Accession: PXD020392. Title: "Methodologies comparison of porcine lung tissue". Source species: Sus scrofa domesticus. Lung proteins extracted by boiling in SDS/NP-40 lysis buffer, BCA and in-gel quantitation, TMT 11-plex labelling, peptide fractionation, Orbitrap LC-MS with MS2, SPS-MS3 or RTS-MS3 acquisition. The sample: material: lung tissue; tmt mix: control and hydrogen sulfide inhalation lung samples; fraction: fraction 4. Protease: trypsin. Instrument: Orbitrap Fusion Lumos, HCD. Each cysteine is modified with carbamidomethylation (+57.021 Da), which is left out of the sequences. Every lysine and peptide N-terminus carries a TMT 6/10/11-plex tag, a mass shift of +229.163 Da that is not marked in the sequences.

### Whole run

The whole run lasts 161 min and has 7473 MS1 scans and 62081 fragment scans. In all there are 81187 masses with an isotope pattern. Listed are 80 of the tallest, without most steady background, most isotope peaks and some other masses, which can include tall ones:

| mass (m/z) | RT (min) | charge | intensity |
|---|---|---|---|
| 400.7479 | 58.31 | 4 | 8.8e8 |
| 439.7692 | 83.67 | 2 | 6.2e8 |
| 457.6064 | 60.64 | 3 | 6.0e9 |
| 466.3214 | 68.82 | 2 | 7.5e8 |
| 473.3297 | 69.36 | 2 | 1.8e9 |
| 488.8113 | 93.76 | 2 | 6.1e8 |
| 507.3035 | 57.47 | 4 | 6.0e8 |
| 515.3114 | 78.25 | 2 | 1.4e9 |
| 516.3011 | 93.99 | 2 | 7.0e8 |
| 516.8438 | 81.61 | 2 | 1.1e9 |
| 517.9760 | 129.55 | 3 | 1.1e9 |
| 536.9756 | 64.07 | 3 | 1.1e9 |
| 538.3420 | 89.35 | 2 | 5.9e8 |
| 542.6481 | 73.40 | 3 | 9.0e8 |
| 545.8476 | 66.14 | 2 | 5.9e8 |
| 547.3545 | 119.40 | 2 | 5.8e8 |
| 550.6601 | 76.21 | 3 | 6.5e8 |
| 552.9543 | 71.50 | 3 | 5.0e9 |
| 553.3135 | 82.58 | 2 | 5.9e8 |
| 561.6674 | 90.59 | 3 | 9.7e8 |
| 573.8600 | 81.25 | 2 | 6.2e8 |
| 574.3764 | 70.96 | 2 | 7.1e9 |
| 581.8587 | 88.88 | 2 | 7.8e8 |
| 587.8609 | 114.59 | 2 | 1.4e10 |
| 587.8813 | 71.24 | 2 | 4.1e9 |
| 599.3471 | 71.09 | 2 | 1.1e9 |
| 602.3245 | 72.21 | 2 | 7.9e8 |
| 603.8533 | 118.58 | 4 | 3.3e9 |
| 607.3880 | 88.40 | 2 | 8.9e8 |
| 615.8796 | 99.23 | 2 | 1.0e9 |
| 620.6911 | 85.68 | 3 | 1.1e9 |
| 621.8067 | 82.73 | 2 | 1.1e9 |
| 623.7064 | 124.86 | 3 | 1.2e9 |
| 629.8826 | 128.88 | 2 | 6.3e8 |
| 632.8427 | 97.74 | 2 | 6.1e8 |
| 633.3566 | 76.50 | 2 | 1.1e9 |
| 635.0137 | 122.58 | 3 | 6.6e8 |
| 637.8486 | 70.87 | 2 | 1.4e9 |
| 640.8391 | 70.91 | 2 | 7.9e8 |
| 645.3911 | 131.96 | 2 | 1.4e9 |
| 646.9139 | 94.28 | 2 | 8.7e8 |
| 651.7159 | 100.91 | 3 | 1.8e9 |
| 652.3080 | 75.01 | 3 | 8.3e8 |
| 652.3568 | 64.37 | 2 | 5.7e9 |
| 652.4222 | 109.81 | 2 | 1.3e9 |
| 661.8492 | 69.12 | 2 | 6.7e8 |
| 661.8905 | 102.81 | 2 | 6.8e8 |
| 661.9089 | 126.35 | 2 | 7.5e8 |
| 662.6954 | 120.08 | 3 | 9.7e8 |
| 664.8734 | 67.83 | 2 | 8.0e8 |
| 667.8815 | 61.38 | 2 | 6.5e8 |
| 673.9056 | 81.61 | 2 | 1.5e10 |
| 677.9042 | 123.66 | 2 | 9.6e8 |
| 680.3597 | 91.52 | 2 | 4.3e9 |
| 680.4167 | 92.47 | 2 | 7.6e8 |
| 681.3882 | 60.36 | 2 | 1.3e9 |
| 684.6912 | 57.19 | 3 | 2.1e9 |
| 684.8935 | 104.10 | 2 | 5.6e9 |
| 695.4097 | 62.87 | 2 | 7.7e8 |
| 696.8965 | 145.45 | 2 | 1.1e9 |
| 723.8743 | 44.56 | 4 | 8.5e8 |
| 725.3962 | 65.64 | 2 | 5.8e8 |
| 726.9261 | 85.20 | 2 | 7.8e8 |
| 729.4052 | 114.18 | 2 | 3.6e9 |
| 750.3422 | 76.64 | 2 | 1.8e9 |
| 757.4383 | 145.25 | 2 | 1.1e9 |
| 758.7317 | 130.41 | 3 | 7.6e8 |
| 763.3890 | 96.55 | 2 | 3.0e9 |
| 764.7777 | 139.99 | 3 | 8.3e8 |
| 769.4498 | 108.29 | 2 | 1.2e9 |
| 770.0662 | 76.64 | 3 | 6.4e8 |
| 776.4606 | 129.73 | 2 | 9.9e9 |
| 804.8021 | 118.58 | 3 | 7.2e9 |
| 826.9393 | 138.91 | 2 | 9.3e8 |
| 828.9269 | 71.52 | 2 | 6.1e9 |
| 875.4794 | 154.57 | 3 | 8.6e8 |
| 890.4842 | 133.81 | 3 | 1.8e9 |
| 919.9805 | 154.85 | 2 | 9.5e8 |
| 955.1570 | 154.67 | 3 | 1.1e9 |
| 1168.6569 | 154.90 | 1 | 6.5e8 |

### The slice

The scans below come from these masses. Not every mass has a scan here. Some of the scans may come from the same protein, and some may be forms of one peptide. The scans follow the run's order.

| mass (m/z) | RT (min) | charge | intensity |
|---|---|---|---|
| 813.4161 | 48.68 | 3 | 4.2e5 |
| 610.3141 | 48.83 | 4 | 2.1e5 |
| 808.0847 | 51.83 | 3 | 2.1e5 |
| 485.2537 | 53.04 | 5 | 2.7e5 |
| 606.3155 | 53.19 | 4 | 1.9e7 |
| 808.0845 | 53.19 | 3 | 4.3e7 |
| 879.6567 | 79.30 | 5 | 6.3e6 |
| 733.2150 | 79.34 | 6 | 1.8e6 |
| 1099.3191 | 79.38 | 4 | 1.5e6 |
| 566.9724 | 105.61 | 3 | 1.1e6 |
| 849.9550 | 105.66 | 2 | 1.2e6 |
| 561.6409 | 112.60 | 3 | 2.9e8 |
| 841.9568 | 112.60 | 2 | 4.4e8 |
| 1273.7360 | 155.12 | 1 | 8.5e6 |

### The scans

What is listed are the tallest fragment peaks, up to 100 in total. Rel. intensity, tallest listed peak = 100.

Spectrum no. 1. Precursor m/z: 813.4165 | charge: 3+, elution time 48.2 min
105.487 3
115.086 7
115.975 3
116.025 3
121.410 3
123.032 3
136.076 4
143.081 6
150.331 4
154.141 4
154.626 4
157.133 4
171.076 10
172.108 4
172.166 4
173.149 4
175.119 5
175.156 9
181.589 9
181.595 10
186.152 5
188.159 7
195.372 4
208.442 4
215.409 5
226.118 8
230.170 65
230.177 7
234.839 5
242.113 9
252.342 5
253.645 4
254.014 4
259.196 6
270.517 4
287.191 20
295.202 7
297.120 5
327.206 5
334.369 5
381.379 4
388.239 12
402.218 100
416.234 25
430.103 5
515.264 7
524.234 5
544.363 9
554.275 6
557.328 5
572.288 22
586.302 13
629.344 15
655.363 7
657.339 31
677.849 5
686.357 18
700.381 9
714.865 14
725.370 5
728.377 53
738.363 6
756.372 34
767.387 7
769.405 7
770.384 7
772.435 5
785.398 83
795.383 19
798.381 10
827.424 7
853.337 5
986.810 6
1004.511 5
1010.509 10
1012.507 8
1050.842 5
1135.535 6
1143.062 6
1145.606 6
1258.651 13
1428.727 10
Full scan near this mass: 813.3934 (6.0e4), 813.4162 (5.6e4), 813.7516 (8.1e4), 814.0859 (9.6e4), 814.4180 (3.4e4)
Interpretation: GEP[Oxidation]GAAGPQGP[Oxidation]P[Oxidation]GPSGEEGKR
Est. probability: 70%
Source protein: Alpha2 chain of type I collagen (COL1A2, A0A1S7J1Y9), if the peptide is right
Explained peaks: 175.12 y1 | 226.12 AGP internal | 230.17 cleaved tag | 242.11 P[Oxidation]GA internal | 259.20 a1 | 287.19 b1 | 295.20 y3++ | 388.24 a2 | 416.23 b2 | 586.30 b4 | 629.34 a5 | 657.34 b5 | 686.36 y11++ | 700.38 a6 | 714.87 y12++ | 728.38 b6 | 767.39 b7-H2O | 770.38 y13-NH3++ | 785.40 b7 | 827.42 y14++ | 1010.51 b9 | 1145.61 y9 | 1258.65 y10 | 1428.73 y12

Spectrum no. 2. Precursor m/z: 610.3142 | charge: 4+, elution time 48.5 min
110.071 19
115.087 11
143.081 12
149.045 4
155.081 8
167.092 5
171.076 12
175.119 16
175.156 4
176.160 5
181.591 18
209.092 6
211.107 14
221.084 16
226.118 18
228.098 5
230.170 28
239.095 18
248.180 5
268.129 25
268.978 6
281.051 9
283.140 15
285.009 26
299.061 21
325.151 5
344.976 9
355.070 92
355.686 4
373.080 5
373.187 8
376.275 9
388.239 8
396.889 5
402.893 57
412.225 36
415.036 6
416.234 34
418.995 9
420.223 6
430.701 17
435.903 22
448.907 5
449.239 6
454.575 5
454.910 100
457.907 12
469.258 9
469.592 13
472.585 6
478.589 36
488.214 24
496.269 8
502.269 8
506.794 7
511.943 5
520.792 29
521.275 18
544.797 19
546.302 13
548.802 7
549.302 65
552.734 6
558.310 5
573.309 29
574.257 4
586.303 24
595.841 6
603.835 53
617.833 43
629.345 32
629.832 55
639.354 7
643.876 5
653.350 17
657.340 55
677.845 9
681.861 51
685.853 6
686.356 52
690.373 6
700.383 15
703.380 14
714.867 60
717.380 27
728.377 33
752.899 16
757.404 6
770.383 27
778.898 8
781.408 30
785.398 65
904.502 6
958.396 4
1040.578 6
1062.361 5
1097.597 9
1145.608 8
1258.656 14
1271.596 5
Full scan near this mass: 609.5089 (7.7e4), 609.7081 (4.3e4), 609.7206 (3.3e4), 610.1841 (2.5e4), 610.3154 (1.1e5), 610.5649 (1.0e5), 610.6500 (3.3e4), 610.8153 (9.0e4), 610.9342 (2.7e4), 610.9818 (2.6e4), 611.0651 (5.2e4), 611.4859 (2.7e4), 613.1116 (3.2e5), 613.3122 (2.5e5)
Interpretation: GEP[Oxidation]GAAGPQGP[Oxidation]P[Oxidation]GPSGEEGKR
Est. probability: 75%
Source protein: Alpha2 chain of type I collagen (COL1A2, A0A1S7J1Y9), if the peptide is right
Explained peaks: 175.12 y1 | 226.12 AGP internal | 230.17 cleaved tag | 268.13 P[Oxidation]GP internal | 283.14 GPQ internal | 388.24 a2 | 416.23 b2 | 420.22 y10+++ | 457.91 y11+++ | 496.27 y7++ | 544.80 y8++ | 558.31 a4 | 573.31 y9++ | 586.30 b4 | 629.35 a5 | 629.83 y10++ | 657.34 b5 | 677.85 y11-NH3++ | 686.36 y11++ | 700.38 a6 | 714.87 y12++ | 728.38 b6 | 757.40 a7 | 770.38 y13-NH3++ | 778.90 y13++ | 785.40 b7 | 904.50 y6 | 1145.61 y9 | 1258.66 y10

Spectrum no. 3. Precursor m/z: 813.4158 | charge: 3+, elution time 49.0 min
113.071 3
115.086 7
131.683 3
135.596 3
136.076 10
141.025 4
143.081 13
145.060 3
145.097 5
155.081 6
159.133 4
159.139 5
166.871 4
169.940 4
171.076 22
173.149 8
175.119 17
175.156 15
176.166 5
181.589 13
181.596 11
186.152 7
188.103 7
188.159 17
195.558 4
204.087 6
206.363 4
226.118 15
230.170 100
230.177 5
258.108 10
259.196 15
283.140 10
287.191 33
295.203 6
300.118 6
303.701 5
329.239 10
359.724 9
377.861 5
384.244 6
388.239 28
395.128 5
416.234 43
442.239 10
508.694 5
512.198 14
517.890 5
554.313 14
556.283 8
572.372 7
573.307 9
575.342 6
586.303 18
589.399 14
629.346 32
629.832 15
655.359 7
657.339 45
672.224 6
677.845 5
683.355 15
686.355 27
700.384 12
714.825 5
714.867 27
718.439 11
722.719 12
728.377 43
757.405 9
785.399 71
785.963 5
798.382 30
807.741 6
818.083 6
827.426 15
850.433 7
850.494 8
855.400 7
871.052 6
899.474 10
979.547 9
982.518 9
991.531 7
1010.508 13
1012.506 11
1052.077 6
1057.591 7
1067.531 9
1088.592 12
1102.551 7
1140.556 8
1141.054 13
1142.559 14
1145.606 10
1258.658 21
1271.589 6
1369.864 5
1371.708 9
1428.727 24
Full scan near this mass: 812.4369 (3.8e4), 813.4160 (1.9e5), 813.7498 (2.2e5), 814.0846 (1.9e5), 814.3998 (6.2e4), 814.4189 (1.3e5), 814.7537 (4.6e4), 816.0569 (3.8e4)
Interpretation: GEP[Oxidation]GAAGPQGP[Oxidation]P[Oxidation]GPSGEEGKR
Est. probability: 75%
Source protein: Alpha2 chain of type I collagen (COL1A2, A0A1S7J1Y9), if the peptide is right
Explained peaks: 115.09 AA-CO internal | 143.08 AA internal | 145.06 SG internal | 155.08 GP internal | 171.08 P[Oxidation]G internal | 175.12 y1 | 226.12 PQ internal | 230.17 cleaved tag | 259.20 a1 | 283.14 GPQ internal | 287.19 b1 | 295.20 y3++ | 300.12 EP[Oxidation]G internal | 359.72 y4++ | 388.24 a2 | 416.23 b2 | 572.37 y3-NH3 | 573.31 y9++ | 586.30 b4 | 589.40 y3 | 629.35 a5 | 629.83 y10++ | 657.34 b5 | 677.85 y11-NH3++ | 686.36 y11++ | 700.38 a6 | 714.87 y12++ | 718.44 y4 | 728.38 b6 | 757.41 a7 | 785.40 b7 | 807.74 precursor-NH3+++ | 827.43 y14++ | 982.52 a9 | 991.53 y7 | 1010.51 b9 | 1067.53 b10 | 1088.59 y8 | 1145.61 y9 | 1258.66 y10 | 1371.71 y11 | 1428.73 y12

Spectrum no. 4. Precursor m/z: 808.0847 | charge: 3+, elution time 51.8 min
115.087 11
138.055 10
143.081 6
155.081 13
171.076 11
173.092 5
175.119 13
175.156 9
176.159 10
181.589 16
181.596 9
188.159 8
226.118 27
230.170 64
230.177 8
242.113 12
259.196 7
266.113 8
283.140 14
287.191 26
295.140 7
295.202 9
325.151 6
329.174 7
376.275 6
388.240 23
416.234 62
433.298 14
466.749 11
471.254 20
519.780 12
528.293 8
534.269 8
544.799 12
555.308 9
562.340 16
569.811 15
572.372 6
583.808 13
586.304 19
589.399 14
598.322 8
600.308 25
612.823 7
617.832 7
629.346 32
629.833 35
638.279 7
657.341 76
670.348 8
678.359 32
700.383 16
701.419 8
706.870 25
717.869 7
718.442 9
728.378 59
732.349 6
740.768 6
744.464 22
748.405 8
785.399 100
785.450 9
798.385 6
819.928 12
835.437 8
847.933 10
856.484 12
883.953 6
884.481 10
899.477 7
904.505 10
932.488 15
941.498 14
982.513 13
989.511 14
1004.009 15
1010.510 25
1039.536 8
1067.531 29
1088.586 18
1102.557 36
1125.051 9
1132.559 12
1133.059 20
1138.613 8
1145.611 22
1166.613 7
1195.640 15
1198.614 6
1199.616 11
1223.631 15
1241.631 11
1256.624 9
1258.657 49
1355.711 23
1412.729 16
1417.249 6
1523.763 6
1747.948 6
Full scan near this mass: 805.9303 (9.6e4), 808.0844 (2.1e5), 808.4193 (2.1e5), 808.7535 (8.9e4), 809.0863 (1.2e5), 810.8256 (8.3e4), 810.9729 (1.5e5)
Interpretation: GEP[Oxidation]GAAGPQGPP[Oxidation]GPSGEEGKR
Est. probability: 75%
Source protein: Alpha2 chain of type I collagen (COL1A2, A0A1S7J1Y9), if the peptide is right
Explained peaks: 115.09 AA-CO internal | 143.08 AA internal | 155.08 GP internal | 171.08 P[Oxidation]G internal | 175.12 y1 | 226.12 PQ internal | 230.17 cleaved tag | 242.11 P[Oxidation]GA internal | 259.20 a1 | 283.14 GPQ internal | 287.19 b1 | 295.20 y3++ | 325.15 GPP[Oxidation]G internal | 388.24 a2 | 416.23 b2 | 544.80 y8++ | 572.37 y3-NH3 | 586.30 b4 | 589.40 y3 | 629.35 a5 | 629.83 y10++ | 657.34 b5 | 678.36 y11++ | 700.38 a6 | 701.42 y4-NH3 | 706.87 y12++ | 718.44 y4 | 728.38 b6 | 785.40 b7 | 847.93 y15++ | 904.51 y6 | 982.51 a9 | 1004.01 y19++ | 1010.51 b9 | 1039.54 a10 | 1067.53 b10 | 1088.59 y8 | 1145.61 y9 | 1241.63 y10-NH3 | 1258.66 y10 | 1355.71 y11 | 1412.73 y12 | 1523.76 y13-NH3

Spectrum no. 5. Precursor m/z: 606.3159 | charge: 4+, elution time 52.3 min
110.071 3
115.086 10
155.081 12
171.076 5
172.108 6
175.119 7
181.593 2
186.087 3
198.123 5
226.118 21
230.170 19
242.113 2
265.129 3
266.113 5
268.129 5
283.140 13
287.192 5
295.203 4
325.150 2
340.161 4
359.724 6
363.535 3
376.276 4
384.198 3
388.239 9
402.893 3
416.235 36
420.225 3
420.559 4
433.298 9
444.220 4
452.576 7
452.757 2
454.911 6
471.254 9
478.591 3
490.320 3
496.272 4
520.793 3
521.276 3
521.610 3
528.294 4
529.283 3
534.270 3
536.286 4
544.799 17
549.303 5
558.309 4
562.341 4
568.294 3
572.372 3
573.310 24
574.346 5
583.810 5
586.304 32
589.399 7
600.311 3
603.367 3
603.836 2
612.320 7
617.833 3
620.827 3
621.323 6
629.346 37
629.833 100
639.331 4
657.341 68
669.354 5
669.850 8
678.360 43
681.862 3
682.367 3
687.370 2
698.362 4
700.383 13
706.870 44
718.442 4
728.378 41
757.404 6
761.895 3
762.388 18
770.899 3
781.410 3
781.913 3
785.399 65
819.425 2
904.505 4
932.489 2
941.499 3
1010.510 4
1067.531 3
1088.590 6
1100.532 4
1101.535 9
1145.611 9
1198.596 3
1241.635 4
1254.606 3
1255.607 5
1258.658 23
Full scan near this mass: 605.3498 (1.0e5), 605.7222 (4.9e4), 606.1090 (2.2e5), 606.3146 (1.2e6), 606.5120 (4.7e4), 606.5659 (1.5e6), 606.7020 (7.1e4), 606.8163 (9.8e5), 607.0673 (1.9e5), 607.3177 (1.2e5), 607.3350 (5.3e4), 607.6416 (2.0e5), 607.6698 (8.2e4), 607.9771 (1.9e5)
Interpretation: GEP[Oxidation]GAAGPQGPP[Oxidation]GPSGEEGKR
Est. probability: 90%
Source protein: Alpha2 chain of type I collagen (COL1A2, A0A1S7J1Y9)
Explained peaks: 155.08 GP internal | 171.08 P[Oxidation]G internal | 175.12 y1 | 186.09 QG internal | 198.12 PQ-CO internal | 226.12 PQ internal | 230.17 cleaved tag | 242.11 P[Oxidation]GA internal | 268.13 GPP[Oxidation] internal | 283.14 GPQ internal | 287.19 b1 | 295.20 y3++ | 325.15 GPP[Oxidation]G internal | 340.16 GPQG internal | 359.72 y4++ | 363.54 y8+++ | 388.24 a2 | 416.24 b2 | 420.23 y10+++ | 420.56 y10+++ iso1 | 452.58 y11+++ | 452.76 y6++ | 496.27 y7++ | 529.28 b3 | 536.29 y8-NH3++ | 544.80 y8++ | 558.31 a4 | 568.29 b4-H2O | 572.37 y3-NH3 | 573.31 y9++ | 586.30 b4 | 589.40 y3 | 620.83 y10-H2O++ | 621.32 y10-NH3++ | 629.35 a5 | 629.83 y10++ | 639.33 b5-H2O | 657.34 b5 | 669.35 y11-H2O++ | 669.85 y11-NH3++ | 678.36 y11++ | 698.36 y12-NH3++ | 700.38 a6 | 706.87 y12++ | 718.44 y4 | 728.38 b6 | 757.40 a7 | 761.90 y13-H2O++ | 762.39 y13-NH3++ | 770.90 y13++ | 785.40 b7 | 819.43 y14++ | 904.51 y6 | 1010.51 b9 | 1067.53 b10 | 1088.59 y8 | 1145.61 y9 | 1241.64 y10-NH3 | 1258.66 y10

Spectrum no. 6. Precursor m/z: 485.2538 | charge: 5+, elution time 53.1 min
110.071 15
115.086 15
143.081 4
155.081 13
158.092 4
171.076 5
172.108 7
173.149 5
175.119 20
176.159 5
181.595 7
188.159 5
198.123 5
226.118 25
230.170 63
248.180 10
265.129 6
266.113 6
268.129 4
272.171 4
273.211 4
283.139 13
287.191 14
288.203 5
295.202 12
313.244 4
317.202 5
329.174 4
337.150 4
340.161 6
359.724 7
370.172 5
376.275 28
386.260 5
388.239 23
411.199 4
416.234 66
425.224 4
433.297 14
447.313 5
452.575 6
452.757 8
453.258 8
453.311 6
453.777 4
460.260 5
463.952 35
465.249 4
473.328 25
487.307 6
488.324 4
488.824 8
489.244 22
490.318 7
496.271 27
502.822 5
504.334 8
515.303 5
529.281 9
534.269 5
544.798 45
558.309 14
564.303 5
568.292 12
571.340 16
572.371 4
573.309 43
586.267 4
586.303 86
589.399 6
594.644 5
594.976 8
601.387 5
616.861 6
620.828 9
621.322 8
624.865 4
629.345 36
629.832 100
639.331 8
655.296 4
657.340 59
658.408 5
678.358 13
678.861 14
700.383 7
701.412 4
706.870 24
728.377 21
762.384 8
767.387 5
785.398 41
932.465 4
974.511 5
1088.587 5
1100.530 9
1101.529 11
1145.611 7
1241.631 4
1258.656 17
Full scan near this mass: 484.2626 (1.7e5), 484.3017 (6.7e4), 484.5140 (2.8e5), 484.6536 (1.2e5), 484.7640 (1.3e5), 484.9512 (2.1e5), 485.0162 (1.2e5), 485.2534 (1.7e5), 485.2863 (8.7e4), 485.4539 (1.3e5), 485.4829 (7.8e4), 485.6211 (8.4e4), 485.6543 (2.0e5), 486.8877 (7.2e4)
The same neutral mass as scan 5, at another charge. Shared peaks include scan 5's y8++, y9, y9++, y10, y10++, y11++, y11+++ and y12++.
Interpretation: GEP[Oxidation]GAAGPQGPP[Oxidation]GPSGEEGKR
Est. probability: 90%
Source protein: Alpha2 chain of type I collagen (COL1A2, A0A1S7J1Y9)
Explained peaks: 115.09 AA-CO internal | 143.08 AA internal | 155.08 GP internal | 158.09 y1-NH3 | 171.08 P[Oxidation]G internal | 175.12 y1 | 198.12 PQ-CO internal | 226.12 PQ internal | 230.17 cleaved tag | 268.13 GPP[Oxidation] internal | 283.14 GPQ internal | 287.19 b1 | 295.20 y3++ | 340.16 GPQG internal | 359.72 y4++ | 370.17 P[Oxidation]GAAG internal | 388.24 a2 | 416.23 b2 | 452.58 y11+++ | 452.76 y6++ | 453.26 y6++ iso1 | 496.27 y7++ | 529.28 b3 | 544.80 y8++ | 558.31 a4 | 564.30 y9-H2O++ | 568.29 b4-H2O | 572.37 y3-NH3 | 573.31 y9++ | 586.30 b4 | 589.40 y3 | 620.83 y10-H2O++ | 621.32 y10-NH3++ | 629.35 a5 | 629.83 y10++ | 639.33 b5-H2O | 657.34 b5 | 678.36 y11++ | 678.86 y11++ iso1 | 700.38 a6 | 701.41 y4-NH3 | 706.87 y12++ | 728.38 b6 | 762.38 y13-NH3++ | 767.39 b7-H2O | 785.40 b7 | 974.51 y7-NH3 | 1088.59 y8 | 1145.61 y9 | 1241.63 y10-NH3 | 1258.66 y10

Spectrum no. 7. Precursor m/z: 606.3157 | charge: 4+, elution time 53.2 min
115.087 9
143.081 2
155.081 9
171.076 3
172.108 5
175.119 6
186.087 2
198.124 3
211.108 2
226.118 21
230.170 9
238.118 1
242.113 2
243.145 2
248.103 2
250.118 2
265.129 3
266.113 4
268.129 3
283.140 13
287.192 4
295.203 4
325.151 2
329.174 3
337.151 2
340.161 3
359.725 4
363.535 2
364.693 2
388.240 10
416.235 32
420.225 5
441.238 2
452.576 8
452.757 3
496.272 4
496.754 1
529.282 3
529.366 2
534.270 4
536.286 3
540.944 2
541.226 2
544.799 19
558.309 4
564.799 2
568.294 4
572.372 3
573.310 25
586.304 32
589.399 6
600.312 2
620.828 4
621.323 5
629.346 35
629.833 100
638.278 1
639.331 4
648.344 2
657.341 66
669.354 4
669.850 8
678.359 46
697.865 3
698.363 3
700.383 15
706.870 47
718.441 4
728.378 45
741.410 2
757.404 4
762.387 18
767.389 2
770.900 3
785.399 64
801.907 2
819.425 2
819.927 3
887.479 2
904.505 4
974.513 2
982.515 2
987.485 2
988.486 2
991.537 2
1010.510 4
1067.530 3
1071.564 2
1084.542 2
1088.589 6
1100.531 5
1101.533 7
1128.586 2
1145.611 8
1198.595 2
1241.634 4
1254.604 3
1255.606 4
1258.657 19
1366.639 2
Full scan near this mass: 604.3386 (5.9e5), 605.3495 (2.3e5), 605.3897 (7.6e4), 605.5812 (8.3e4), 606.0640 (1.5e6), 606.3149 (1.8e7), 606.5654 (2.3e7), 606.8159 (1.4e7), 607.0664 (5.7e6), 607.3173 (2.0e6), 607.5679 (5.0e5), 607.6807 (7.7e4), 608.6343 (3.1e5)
The same precursor as scan 5. Recurring here: that scan's y10, y10++, y10+++, y11++, y11+++, y12++, y13++ and y14++.
Interpretation: GEP[Oxidation]GAAGPQGPP[Oxidation]GPSGEEGKR
Est. probability: 90%
Source protein: Alpha2 chain of type I collagen (COL1A2, A0A1S7J1Y9)
Explained peaks: 115.09 AA-CO internal | 143.08 AA internal | 155.08 GP internal | 171.08 P[Oxidation]G internal | 175.12 y1 | 186.09 QG internal | 198.12 PQ-CO internal | 211.11 PP[Oxidation] internal | 226.12 PQ internal | 230.17 cleaved tag | 242.11 P[Oxidation]GA internal | 268.13 GPP[Oxidation] internal | 283.14 GPQ internal | 287.19 b1 | 295.20 y3++ | 325.15 GPP[Oxidation]G internal | 340.16 GPQG internal | 359.73 y4++ | 363.54 y8+++ | 388.24 a2 | 416.24 b2 | 420.23 y10+++ | 452.58 y11+++ | 452.76 y6++ | 496.27 y7++ | 529.28 b3 | 536.29 y8-NH3++ | 541.23 P[Oxidation]GPSGE internal | 544.80 y8++ | 558.31 a4 | 564.80 y9-NH3++ | 568.29 b4-H2O | 572.37 y3-NH3 | 573.31 y9++ | 586.30 b4 | 589.40 y3 | 620.83 y10-H2O++ | 621.32 y10-NH3++ | 629.35 a5 | 629.83 y10++ | 639.33 b5-H2O | 657.34 b5 | 669.35 y11-H2O++ | 669.85 y11-NH3++ | 678.36 y11++ | 697.87 y12-H2O++ | 698.36 y12-NH3++ | 700.38 a6 | 706.87 y12++ | 718.44 y4 | 728.38 b6 | 757.40 a7 | 762.39 y13-NH3++ | 767.39 b7-H2O | 770.90 y13++ | 785.40 b7 | 819.43 y14++ | 819.93 y14++ iso1 | 887.48 y6-NH3 | 904.51 y6 | 974.51 y7-NH3 | 982.52 a9 | 991.54 y7 | 1010.51 b9 | 1067.53 b10 | 1071.56 y8-NH3 | 1088.59 y8 | 1128.59 y9-NH3 | 1145.61 y9 | 1241.63 y10-NH3 | 1258.66 y10

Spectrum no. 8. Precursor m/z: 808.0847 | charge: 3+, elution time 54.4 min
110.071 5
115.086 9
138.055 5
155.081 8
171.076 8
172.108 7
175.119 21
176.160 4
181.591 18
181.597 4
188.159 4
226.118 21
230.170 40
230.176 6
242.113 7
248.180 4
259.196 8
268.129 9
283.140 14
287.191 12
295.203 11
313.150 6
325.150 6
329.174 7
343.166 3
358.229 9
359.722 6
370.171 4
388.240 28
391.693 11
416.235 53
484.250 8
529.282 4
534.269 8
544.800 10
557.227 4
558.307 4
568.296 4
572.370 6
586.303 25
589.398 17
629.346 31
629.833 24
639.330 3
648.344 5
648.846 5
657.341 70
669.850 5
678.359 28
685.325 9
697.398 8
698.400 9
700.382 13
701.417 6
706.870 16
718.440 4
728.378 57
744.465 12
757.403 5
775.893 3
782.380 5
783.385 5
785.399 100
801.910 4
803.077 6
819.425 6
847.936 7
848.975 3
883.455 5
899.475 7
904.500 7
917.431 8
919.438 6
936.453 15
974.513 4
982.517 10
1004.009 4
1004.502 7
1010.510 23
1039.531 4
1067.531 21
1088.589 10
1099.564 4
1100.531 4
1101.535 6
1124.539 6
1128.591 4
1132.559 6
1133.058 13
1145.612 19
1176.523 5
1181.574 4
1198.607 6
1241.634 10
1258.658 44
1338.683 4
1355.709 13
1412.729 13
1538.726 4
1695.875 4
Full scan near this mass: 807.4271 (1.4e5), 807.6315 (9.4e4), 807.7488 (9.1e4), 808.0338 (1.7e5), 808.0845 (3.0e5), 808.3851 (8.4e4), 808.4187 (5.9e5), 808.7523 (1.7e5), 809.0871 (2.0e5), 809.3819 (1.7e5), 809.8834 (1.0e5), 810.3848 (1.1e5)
The same neutral mass as scan 6, in a different charge state. Shared peaks include that scan's y4++, y8, y8++, y9, y10, y10++, y11++ and y12++.
Interpretation: GEP[Oxidation]GAAGPQGPP[Oxidation]GPSGEEGKR
Est. probability: 90%
Source protein: Alpha2 chain of type I collagen (COL1A2, A0A1S7J1Y9)
Explained peaks: 155.08 GP internal | 171.08 P[Oxidation]G internal | 175.12 y1 | 226.12 PQ internal | 230.17 cleaved tag | 242.11 P[Oxidation]GA internal | 259.20 a1 | 268.13 GPP[Oxidation] internal | 283.14 GPQ internal | 287.19 b1 | 295.20 y3++ | 313.15 P[Oxidation]GAA internal | 325.15 GPP[Oxidation]G internal | 359.72 y4++ | 370.17 P[Oxidation]GAAG internal | 388.24 a2 | 416.24 b2 | 529.28 b3 | 544.80 y8++ | 558.31 a4 | 568.30 b4-H2O | 572.37 y3-NH3 | 586.30 b4 | 589.40 y3 | 629.35 a5 | 629.83 y10++ | 639.33 b5-H2O | 657.34 b5 | 669.85 y11-NH3++ | 678.36 y11++ | 700.38 a6 | 701.42 y4-NH3 | 706.87 y12++ | 718.44 y4 | 728.38 b6 | 757.40 a7 | 785.40 b7 | 819.43 y14++ | 847.94 y15++ | 883.46 y16++ | 904.50 y6 | 974.51 y7-NH3 | 982.52 a9 | 1004.01 y19++ | 1004.50 y19++ iso1 | 1010.51 b9 | 1039.53 a10 | 1067.53 b10 | 1088.59 y8 | 1128.59 y9-NH3 | 1145.61 y9 | 1241.63 y10-NH3 | 1258.66 y10 | 1338.68 y11-NH3 | 1355.71 y11 | 1412.73 y12

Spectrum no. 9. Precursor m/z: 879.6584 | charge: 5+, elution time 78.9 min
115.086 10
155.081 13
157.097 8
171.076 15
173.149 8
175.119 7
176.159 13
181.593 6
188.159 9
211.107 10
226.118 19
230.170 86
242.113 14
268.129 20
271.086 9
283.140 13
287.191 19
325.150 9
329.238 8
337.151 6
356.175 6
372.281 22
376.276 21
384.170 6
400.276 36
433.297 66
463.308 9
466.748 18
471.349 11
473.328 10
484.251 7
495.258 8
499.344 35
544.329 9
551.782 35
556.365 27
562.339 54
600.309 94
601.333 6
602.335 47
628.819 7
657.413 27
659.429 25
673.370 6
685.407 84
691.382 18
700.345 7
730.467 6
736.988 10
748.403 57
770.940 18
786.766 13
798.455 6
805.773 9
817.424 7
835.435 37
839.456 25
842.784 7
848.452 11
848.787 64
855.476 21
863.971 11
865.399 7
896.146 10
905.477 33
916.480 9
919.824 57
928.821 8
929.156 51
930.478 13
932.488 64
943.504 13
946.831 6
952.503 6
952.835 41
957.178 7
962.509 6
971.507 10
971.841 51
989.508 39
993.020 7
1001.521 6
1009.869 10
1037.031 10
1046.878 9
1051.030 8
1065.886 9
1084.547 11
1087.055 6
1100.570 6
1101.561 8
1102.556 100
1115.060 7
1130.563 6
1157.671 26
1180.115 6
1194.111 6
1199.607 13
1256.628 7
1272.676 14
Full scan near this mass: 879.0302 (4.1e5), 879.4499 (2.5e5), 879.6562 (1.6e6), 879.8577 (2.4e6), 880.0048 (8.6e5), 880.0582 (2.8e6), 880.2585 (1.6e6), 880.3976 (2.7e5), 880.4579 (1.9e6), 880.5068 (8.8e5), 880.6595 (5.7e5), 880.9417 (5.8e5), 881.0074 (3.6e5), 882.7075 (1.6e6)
Interpretation: GLVGEP[Oxidation]GP[Oxidation]AGSKGESGNKGEP[Oxidation]GAAGP[Oxidation]QGPP[Oxidation]GPSGEEGK
Est. probability: 75%
Source protein: Alpha2 chain of type I collagen (COL1A2, A0A1S7J1Y9), if the peptide is right
Explained peaks: 155.08 GP internal | 157.10 VG internal | 171.08 P[Oxidation]G internal | 211.11 PP[Oxidation] internal | 230.17 cleaved tag | 242.11 P[Oxidation]Q internal | 268.13 GPP[Oxidation] internal | 283.14 QGP internal | 287.19 b1 | 325.15 GPP[Oxidation]G internal | 372.28 a2 | 376.28 y1 | 400.28 b2 | 433.30 y2 | 466.75 y7++ | 471.35 a3 | 495.26 y8++ | 499.34 b3 | 544.33 y3-H2O | 551.78 y9++ | 556.37 b4 | 562.34 y3 | 600.31 y10++ | 628.82 y11++ | 657.41 a5 | 673.37 y4-H2O | 685.41 b5 | 691.38 y4 | 748.40 y5 | 770.94 b12++ | 798.46 b6 | 817.42 y6-H2O | 835.44 y6 | 855.48 b7 | 863.97 b14++ | 932.49 y7 | 971.51 y8-H2O | 989.51 y8 | 993.02 b17++ | 1046.88 b27+++ | 1065.89 b28+++ | 1084.55 y9-H2O | 1102.56 y9 | 1199.61 y10 | 1256.63 y11

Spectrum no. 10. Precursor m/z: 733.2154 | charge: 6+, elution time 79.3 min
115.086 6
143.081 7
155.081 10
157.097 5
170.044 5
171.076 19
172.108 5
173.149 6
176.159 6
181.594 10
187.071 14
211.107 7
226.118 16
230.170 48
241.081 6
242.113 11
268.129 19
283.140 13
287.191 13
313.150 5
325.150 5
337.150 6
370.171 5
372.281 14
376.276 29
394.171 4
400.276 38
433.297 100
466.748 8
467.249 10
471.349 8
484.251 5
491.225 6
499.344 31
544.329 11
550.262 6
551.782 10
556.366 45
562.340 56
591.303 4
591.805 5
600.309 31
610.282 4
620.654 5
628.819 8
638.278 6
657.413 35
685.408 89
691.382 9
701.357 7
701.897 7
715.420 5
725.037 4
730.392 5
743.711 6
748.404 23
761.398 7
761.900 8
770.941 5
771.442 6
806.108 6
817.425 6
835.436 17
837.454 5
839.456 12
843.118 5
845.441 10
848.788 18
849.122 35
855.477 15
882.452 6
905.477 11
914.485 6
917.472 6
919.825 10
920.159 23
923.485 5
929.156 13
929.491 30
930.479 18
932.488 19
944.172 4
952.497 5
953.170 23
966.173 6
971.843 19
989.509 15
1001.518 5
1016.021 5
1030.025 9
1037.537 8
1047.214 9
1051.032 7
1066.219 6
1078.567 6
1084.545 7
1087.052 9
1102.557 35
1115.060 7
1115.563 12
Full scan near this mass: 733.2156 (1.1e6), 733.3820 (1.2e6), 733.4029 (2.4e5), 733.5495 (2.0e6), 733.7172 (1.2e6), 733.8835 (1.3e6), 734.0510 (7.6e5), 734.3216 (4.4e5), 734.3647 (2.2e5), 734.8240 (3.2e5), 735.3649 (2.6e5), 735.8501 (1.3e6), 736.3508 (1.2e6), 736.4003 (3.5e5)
Interpretation: GLVGEP[Oxidation]GP[Oxidation]AGSKGESGNKGEP[Oxidation]GAAGP[Oxidation]QGPP[Oxidation]GPSGEEGK
Est. probability: 35%
Source protein: Alpha2 chain of type I collagen (COL1A2, A0A1S7J1Y9), if the peptide is right
Explained peaks: 115.09 AA-CO internal | 143.08 AA internal | 155.08 GP internal | 157.10 VG internal | 171.08 P[Oxidation]G internal | 187.07 GE internal | 211.11 PP[Oxidation] internal | 230.17 cleaved tag | 242.11 P[Oxidation]Q internal | 268.13 GPP[Oxidation] internal | 283.14 QGP internal | 287.19 b1 | 313.15 P[Oxidation]GAA internal | 325.15 GPP[Oxidation]G internal | 370.17 AGP[Oxidation]Q internal | 372.28 a2 | 376.28 y1 | 400.28 b2 | 433.30 y2 | 466.75 y7++ | 471.35 a3 | 499.34 b3 | 544.33 y3-H2O | 551.78 y9++ | 556.37 b4 | 562.34 y3 | 591.30 y10-H2O++ | 591.81 y10-H2O++ iso1 | 600.31 y10++ | 628.82 y11++ | 657.41 a5 | 685.41 b5 | 691.38 y4 | 730.39 y5-H2O | 748.40 y5 | 770.94 b12++ | 771.44 b12++ iso1 | 817.43 y6-H2O | 835.44 y6 | 855.48 b7 | 914.49 y7-H2O | 932.49 y7 | 989.51 y8 | 1078.57 b10-H2O | 1084.55 y9-H2O | 1102.56 y9

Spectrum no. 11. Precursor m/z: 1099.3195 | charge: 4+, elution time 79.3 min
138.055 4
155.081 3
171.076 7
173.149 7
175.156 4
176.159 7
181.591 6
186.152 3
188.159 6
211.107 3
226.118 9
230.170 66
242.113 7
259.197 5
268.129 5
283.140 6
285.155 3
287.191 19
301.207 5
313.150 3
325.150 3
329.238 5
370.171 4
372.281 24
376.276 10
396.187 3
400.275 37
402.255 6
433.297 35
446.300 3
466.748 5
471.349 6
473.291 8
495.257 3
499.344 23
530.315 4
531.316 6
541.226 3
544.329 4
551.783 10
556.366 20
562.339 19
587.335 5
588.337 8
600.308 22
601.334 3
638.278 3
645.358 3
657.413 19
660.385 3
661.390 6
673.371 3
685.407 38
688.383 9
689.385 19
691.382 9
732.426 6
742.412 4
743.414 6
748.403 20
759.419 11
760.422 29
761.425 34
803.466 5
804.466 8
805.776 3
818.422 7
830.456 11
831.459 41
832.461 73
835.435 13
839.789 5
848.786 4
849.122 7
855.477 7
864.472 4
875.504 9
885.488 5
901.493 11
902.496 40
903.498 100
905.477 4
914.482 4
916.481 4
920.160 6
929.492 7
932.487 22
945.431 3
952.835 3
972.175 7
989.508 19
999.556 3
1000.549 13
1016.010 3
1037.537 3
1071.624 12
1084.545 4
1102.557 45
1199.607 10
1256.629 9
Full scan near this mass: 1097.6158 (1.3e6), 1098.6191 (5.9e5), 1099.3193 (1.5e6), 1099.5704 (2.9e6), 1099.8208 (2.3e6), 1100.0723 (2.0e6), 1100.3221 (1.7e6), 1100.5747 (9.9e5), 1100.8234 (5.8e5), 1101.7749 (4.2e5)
Interpretation: GLVGEP[Oxidation]GP[Oxidation]AGSKGESGNKGEP[Oxidation]GAAGP[Oxidation]QGPP[Oxidation]GPSGEEGK
Est. probability: 40%
Source protein: Alpha2 chain of type I collagen (COL1A2, A0A1S7J1Y9), if the peptide is right
Explained peaks: 230.17 cleaved tag | 242.11 GP[Oxidation]A internal | 259.20 a1 | 268.13 GPP[Oxidation] internal | 283.14 QGP internal | 287.19 b1 | 313.15 P[Oxidation]GAA internal | 325.15 GPP[Oxidation]G internal | 370.17 AGP[Oxidation]Q internal | 372.28 a2 | 376.28 y1 | 396.19 P[Oxidation]QGP internal | 400.28 b2 | 433.30 y2 | 466.75 y7++ | 471.35 a3 | 495.26 y8++ | 499.34 b3 | 541.23 P[Oxidation]GPSGE internal | 544.33 y3-H2O | 551.78 y9++ | 556.37 b4 | 562.34 y3 | 600.31 y10++ | 657.41 a5 | 673.37 y4-H2O | 685.41 b5 | 691.38 y4 | 748.40 y5 | 835.44 y6 | 855.48 b7 | 914.48 y7-H2O | 932.49 y7 | 989.51 y8 | 1084.55 y9-H2O | 1102.56 y9 | 1199.61 y10 | 1256.63 y11

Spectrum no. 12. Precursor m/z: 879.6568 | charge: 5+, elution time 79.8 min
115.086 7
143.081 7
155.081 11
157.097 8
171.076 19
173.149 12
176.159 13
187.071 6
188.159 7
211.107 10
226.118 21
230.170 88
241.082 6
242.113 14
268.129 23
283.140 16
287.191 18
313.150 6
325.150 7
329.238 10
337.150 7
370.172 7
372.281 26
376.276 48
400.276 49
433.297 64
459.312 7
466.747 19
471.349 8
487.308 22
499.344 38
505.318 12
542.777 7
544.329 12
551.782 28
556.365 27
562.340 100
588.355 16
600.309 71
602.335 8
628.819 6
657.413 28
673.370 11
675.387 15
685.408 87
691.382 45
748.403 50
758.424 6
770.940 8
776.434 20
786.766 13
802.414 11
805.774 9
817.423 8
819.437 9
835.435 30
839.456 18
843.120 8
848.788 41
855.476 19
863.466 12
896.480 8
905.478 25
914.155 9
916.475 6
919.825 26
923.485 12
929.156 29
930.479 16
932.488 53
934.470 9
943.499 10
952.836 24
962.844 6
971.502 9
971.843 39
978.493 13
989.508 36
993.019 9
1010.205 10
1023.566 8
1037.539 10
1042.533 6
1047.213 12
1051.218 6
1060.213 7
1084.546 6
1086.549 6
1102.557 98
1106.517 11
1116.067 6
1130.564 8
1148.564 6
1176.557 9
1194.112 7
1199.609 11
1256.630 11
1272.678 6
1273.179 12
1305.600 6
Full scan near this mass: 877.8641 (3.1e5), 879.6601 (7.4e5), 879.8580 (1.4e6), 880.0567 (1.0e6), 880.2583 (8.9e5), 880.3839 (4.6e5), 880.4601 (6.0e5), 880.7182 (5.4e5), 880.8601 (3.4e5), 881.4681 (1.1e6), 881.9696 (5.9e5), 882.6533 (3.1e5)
Interpretation: not identified

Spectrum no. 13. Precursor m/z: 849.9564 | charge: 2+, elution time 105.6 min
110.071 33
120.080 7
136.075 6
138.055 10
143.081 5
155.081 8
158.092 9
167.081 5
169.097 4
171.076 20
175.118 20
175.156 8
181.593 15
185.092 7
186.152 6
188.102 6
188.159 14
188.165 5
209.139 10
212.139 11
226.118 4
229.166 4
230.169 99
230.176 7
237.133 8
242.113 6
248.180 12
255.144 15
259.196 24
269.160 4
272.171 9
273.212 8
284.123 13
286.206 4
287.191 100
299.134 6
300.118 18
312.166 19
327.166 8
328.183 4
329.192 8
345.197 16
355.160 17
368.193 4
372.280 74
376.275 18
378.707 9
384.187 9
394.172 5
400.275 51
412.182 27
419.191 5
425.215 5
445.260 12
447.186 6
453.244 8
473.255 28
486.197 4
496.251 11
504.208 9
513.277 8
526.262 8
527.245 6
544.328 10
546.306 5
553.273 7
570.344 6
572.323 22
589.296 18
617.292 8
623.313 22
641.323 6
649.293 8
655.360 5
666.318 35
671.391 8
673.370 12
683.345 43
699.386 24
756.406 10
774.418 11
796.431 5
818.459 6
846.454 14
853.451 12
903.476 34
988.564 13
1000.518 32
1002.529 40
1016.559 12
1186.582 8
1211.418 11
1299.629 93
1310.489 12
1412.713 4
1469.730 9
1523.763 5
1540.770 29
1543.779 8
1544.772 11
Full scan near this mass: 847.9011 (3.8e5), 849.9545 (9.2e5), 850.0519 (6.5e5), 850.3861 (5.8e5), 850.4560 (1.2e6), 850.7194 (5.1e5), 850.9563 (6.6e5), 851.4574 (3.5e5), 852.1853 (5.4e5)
Interpretation: GIP[Oxidation]GEFGLP[Oxidation]GP[Oxidation]AGPR
Est. probability: 75%
Source protein: Alpha2 chain of type I collagen (COL1A2, A0A1S7J1Y9), if the peptide is right
Explained peaks: 120.08 immonium F | 143.08 P[Oxidation]G-CO internal | 155.08 GP internal | 158.09 y1-NH3 | 171.08 P[Oxidation]G internal | 175.12 y1 | 185.09 P[Oxidation]A internal | 226.12 AGP internal | 230.17 cleaved tag | 242.11 GP[Oxidation]A internal | 255.14 y2-NH3 | 259.20 a1 | 272.17 y2 | 284.12 P[Oxidation]GP[Oxidation] internal | 287.19 b1 | 299.13 GP[Oxidation]AG internal | 300.12 P[Oxidation]GE internal | 312.17 y3-NH3 | 329.19 y3 | 355.16 P[Oxidation]GP[Oxidation]A internal | 372.28 a2 | 400.28 b2 | 412.18 P[Oxidation]GP[Oxidation]AG internal | 447.19 P[Oxidation]GEF internal | 496.25 y5-NH3 | 504.21 P[Oxidation]GEFG internal | 513.28 y5 | 553.27 y6-NH3 | 570.34 b4 | 617.29 P[Oxidation]GEFGL internal | 666.32 y7-NH3 | 671.39 a5 | 683.35 y7 | 699.39 b5 | 796.43 y8 | 818.46 a6 | 846.45 b6 | 853.45 y9 | 903.48 b7 | 988.56 a8 | 1000.52 y10 | 1016.56 b8 | 1186.58 y12 | 1299.63 y13 | 1412.71 y14

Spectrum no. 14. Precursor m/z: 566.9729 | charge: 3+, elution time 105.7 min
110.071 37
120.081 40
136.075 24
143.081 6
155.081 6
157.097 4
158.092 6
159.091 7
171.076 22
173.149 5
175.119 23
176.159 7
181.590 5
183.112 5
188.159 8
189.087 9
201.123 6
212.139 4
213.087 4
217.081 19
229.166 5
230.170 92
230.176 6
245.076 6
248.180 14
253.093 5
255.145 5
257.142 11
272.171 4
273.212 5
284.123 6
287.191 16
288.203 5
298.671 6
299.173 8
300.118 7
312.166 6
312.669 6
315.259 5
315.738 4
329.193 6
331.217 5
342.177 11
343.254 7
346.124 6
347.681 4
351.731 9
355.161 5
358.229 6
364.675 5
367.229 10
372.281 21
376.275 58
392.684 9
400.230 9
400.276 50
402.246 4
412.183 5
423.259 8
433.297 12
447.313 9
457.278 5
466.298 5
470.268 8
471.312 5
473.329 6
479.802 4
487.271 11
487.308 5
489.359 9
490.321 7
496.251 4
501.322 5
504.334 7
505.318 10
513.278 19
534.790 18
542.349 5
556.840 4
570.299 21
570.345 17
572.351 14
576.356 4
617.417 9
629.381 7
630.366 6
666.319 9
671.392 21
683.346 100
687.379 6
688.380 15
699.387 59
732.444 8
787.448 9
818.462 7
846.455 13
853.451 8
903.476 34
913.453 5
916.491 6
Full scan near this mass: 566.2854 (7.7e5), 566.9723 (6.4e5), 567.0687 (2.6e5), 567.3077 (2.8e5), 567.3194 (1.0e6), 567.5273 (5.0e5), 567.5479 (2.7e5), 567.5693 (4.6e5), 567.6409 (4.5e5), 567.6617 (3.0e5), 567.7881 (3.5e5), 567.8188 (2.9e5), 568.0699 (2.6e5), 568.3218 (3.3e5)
Interpretation: GIP[Oxidation]GEFGLP[Oxidation]GP[Oxidation]AGPR
Est. probability: 75%
Source protein: Alpha2 chain of type I collagen (COL1A2, A0A1S7J1Y9), if the peptide is right
Explained peaks: 120.08 immonium F | 158.09 y1-NH3 | 175.12 y1 | 230.17 cleaved tag | 255.15 y2-NH3 | 257.14 y5++ | 272.17 y2 | 284.12 P[Oxidation]GP[Oxidation] internal | 287.19 b1 | 300.12 P[Oxidation]GE internal | 312.17 y3-NH3 | 329.19 y3 | 342.18 y7++ | 355.16 P[Oxidation]GP[Oxidation]A internal | 372.28 a2 | 400.23 y4 | 400.28 b2 | 412.18 P[Oxidation]GP[Oxidation]AG internal | 496.25 y5-NH3 | 513.28 y5 | 542.35 a4 | 570.30 y6 | 570.35 b4 | 666.32 y7-NH3 | 671.39 a5 | 683.35 y7 | 699.39 b5 | 818.46 a6 | 846.46 b6 | 853.45 y9 | 903.48 b7

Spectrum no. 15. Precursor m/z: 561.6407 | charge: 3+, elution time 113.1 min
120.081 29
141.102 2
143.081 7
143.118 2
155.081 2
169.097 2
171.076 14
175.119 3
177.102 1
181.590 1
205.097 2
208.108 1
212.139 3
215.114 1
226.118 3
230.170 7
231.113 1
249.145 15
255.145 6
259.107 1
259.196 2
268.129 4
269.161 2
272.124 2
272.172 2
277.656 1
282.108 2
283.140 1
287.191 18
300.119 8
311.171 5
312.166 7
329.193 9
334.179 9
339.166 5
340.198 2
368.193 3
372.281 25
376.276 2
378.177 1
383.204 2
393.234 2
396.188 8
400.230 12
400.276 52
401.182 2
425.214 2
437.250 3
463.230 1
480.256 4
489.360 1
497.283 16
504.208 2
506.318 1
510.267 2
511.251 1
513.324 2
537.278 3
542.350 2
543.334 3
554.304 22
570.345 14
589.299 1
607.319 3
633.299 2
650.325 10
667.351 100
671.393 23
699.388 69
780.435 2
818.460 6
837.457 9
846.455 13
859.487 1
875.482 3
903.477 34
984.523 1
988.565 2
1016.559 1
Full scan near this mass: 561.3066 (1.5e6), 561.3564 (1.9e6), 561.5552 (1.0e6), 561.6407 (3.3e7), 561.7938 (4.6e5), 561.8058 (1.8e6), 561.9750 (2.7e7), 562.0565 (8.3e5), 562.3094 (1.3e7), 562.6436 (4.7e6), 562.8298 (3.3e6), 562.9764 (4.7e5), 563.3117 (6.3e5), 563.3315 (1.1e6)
Interpretation: GIP[Oxidation]GEFGLP[Oxidation]GPAGPR
Est. probability: 90%
Source protein: Alpha2 chain of type I collagen (COL1A2, A0A1S7J1Y9)
Explained peaks: 120.08 immonium F | 141.10 PA-CO internal | 143.08 P[Oxidation]G-CO internal | 155.08 GP internal | 169.10 PA internal | 171.08 P[Oxidation]G internal | 175.12 y1 | 177.10 FG-CO internal | 205.10 FG internal | 226.12 GPA internal | 230.17 cleaved tag | 249.15 y5++ | 255.15 y2-NH3 | 259.20 a1 | 268.13 P[Oxidation]GP internal | 272.17 y2 | 277.66 y6++ | 282.11 P[Oxidation]GE-H2O internal | 283.14 GPAG internal | 287.19 b1 | 300.12 P[Oxidation]GE internal | 312.17 y3-NH3 | 329.19 y3 | 334.18 y7++ | 339.17 P[Oxidation]GPA internal | 372.28 a2 | 383.20 y4-NH3 | 396.19 P[Oxidation]GPAG internal | 400.23 y4 | 400.28 b2 | 480.26 y5-NH3 | 497.28 y5 | 504.21 P[Oxidation]GEFG internal | 513.32 b3 | 537.28 y6-NH3 | 542.35 a4 | 554.30 y6 | 570.35 b4 | 650.33 y7-NH3 | 667.35 y7 | 671.39 a5 | 699.39 b5 | 780.44 y8 | 818.46 a6 | 837.46 y9 | 846.46 b6 | 875.48 a7 | 903.48 b7 | 984.52 y10 | 988.57 a8 | 1016.56 b8

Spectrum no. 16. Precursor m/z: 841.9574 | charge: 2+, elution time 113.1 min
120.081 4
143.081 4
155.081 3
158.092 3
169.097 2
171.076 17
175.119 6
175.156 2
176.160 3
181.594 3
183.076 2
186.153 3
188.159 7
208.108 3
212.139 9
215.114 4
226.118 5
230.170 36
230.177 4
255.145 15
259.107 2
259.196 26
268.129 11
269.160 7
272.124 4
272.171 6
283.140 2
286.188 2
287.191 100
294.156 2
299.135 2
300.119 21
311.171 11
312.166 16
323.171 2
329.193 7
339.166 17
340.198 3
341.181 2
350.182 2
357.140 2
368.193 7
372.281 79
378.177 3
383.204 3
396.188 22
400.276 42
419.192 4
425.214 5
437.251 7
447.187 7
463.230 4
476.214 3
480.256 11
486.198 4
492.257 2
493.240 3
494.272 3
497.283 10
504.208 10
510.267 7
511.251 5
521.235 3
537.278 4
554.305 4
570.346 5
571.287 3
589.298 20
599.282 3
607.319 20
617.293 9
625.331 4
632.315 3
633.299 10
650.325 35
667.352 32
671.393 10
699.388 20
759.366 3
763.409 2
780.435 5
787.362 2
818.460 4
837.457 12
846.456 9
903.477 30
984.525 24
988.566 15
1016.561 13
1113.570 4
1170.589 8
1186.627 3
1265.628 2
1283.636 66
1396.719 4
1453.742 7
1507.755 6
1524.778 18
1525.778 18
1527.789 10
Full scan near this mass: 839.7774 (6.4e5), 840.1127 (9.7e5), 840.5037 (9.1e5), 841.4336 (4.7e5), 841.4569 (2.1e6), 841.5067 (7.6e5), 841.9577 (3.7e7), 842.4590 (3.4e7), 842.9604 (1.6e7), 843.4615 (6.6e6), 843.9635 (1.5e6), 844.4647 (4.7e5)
The same neutral mass as scan 15, in a different charge state and at about the same time. Shared peaks include scan 15's y2, y3, y5, y6, y7, y8, y9 and y10.
Interpretation: GIP[Oxidation]GEFGLP[Oxidation]GPAGPR
Est. probability: 90%
Source protein: Alpha2 chain of type I collagen (COL1A2, A0A1S7J1Y9)
Explained peaks: 120.08 immonium F | 143.08 P[Oxidation]G-CO internal | 155.08 GP internal | 158.09 y1-NH3 | 169.10 PA internal | 171.08 P[Oxidation]G internal | 175.12 y1 | 226.12 GPA internal | 230.17 cleaved tag | 255.15 y2-NH3 | 259.20 a1 | 268.13 P[Oxidation]GP internal | 272.17 y2 | 283.14 GPAG internal | 287.19 b1 | 300.12 P[Oxidation]GE internal | 312.17 y3-NH3 | 323.17 PAGP internal | 329.19 y3 | 339.17 P[Oxidation]GPA internal | 341.18 GLP[Oxidation]G internal | 372.28 a2 | 383.20 y4-NH3 | 396.19 P[Oxidation]GPAG internal | 400.28 b2 | 447.19 P[Oxidation]GEF internal | 480.26 y5-NH3 | 493.24 P[Oxidation]GPAGP internal | 497.28 y5 | 504.21 P[Oxidation]GEFG internal | 537.28 y6-NH3 | 554.31 y6 | 570.35 b4 | 617.29 P[Oxidation]GEFGL internal | 650.33 y7-NH3 | 667.35 y7 | 671.39 a5 | 699.39 b5 | 763.41 y8-NH3 | 780.44 y8 | 818.46 a6 | 837.46 y9 | 846.46 b6 | 903.48 b7 | 984.53 y10 | 988.57 a8 | 1016.56 b8 | 1113.57 y11 | 1170.59 y12 | 1186.63 b10 | 1265.63 y13-H2O | 1283.64 y13 | 1396.72 y14

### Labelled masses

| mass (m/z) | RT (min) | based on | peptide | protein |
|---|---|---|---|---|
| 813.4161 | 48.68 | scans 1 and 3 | GEP[Oxidation]GAAGPQGP[Oxidation]P[Oxidation]GPSGEEGKR (uncertain) | COL1A2, if the peptide is right |
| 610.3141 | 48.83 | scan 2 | GEP[Oxidation]GAAGPQGP[Oxidation]P[Oxidation]GPSGEEGKR (uncertain) | COL1A2, if the peptide is right |
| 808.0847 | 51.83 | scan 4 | GEP[Oxidation]GAAGPQGPP[Oxidation]GPSGEEGKR (uncertain) | COL1A2, if the peptide is right |
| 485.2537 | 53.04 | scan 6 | GEP[Oxidation]GAAGPQGPP[Oxidation]GPSGEEGKR | COL1A2 |
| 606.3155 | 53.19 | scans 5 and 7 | GEP[Oxidation]GAAGPQGPP[Oxidation]GPSGEEGKR | COL1A2 |
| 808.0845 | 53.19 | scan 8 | GEP[Oxidation]GAAGPQGPP[Oxidation]GPSGEEGKR | COL1A2 |
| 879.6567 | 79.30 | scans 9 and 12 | GLVGEP[Oxidation]GP[Oxidation]AGSKGESGNKGEP[Oxidation]GAAGP[Oxidation]QGPP[Oxidation]GPSGEEGK (uncertain) | COL1A2, if the peptide is right |
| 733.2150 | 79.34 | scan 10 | GLVGEP[Oxidation]GP[Oxidation]AGSKGESGNKGEP[Oxidation]GAAGP[Oxidation]QGPP[Oxidation]GPSGEEGK (only a guess) | COL1A2, if the peptide is right |
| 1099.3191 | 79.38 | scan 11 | GLVGEP[Oxidation]GP[Oxidation]AGSKGESGNKGEP[Oxidation]GAAGP[Oxidation]QGPP[Oxidation]GPSGEEGK (only a guess) | COL1A2, if the peptide is right |
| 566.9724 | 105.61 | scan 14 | GIP[Oxidation]GEFGLP[Oxidation]GP[Oxidation]AGPR (uncertain) | COL1A2, if the peptide is right |
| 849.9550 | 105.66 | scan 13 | GIP[Oxidation]GEFGLP[Oxidation]GP[Oxidation]AGPR (uncertain) | COL1A2, if the peptide is right |
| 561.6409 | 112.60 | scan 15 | GIP[Oxidation]GEFGLP[Oxidation]GPAGPR | COL1A2 |
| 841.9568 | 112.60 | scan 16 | GIP[Oxidation]GEFGLP[Oxidation]GPAGPR | COL1A2 |
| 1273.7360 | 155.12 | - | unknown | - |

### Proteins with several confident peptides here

- Scans 5, 6, 7, 8, 15 and 16: 2 peptides of Alpha2 chain of type I collagen (COL1A2, A0A1S7J1Y9). These scans cover residues 361-381 and 574-588 of its 1366 residues. Scans 1, 2, 3, 4, 9, 10, 11, 13 and 14 may belong here too.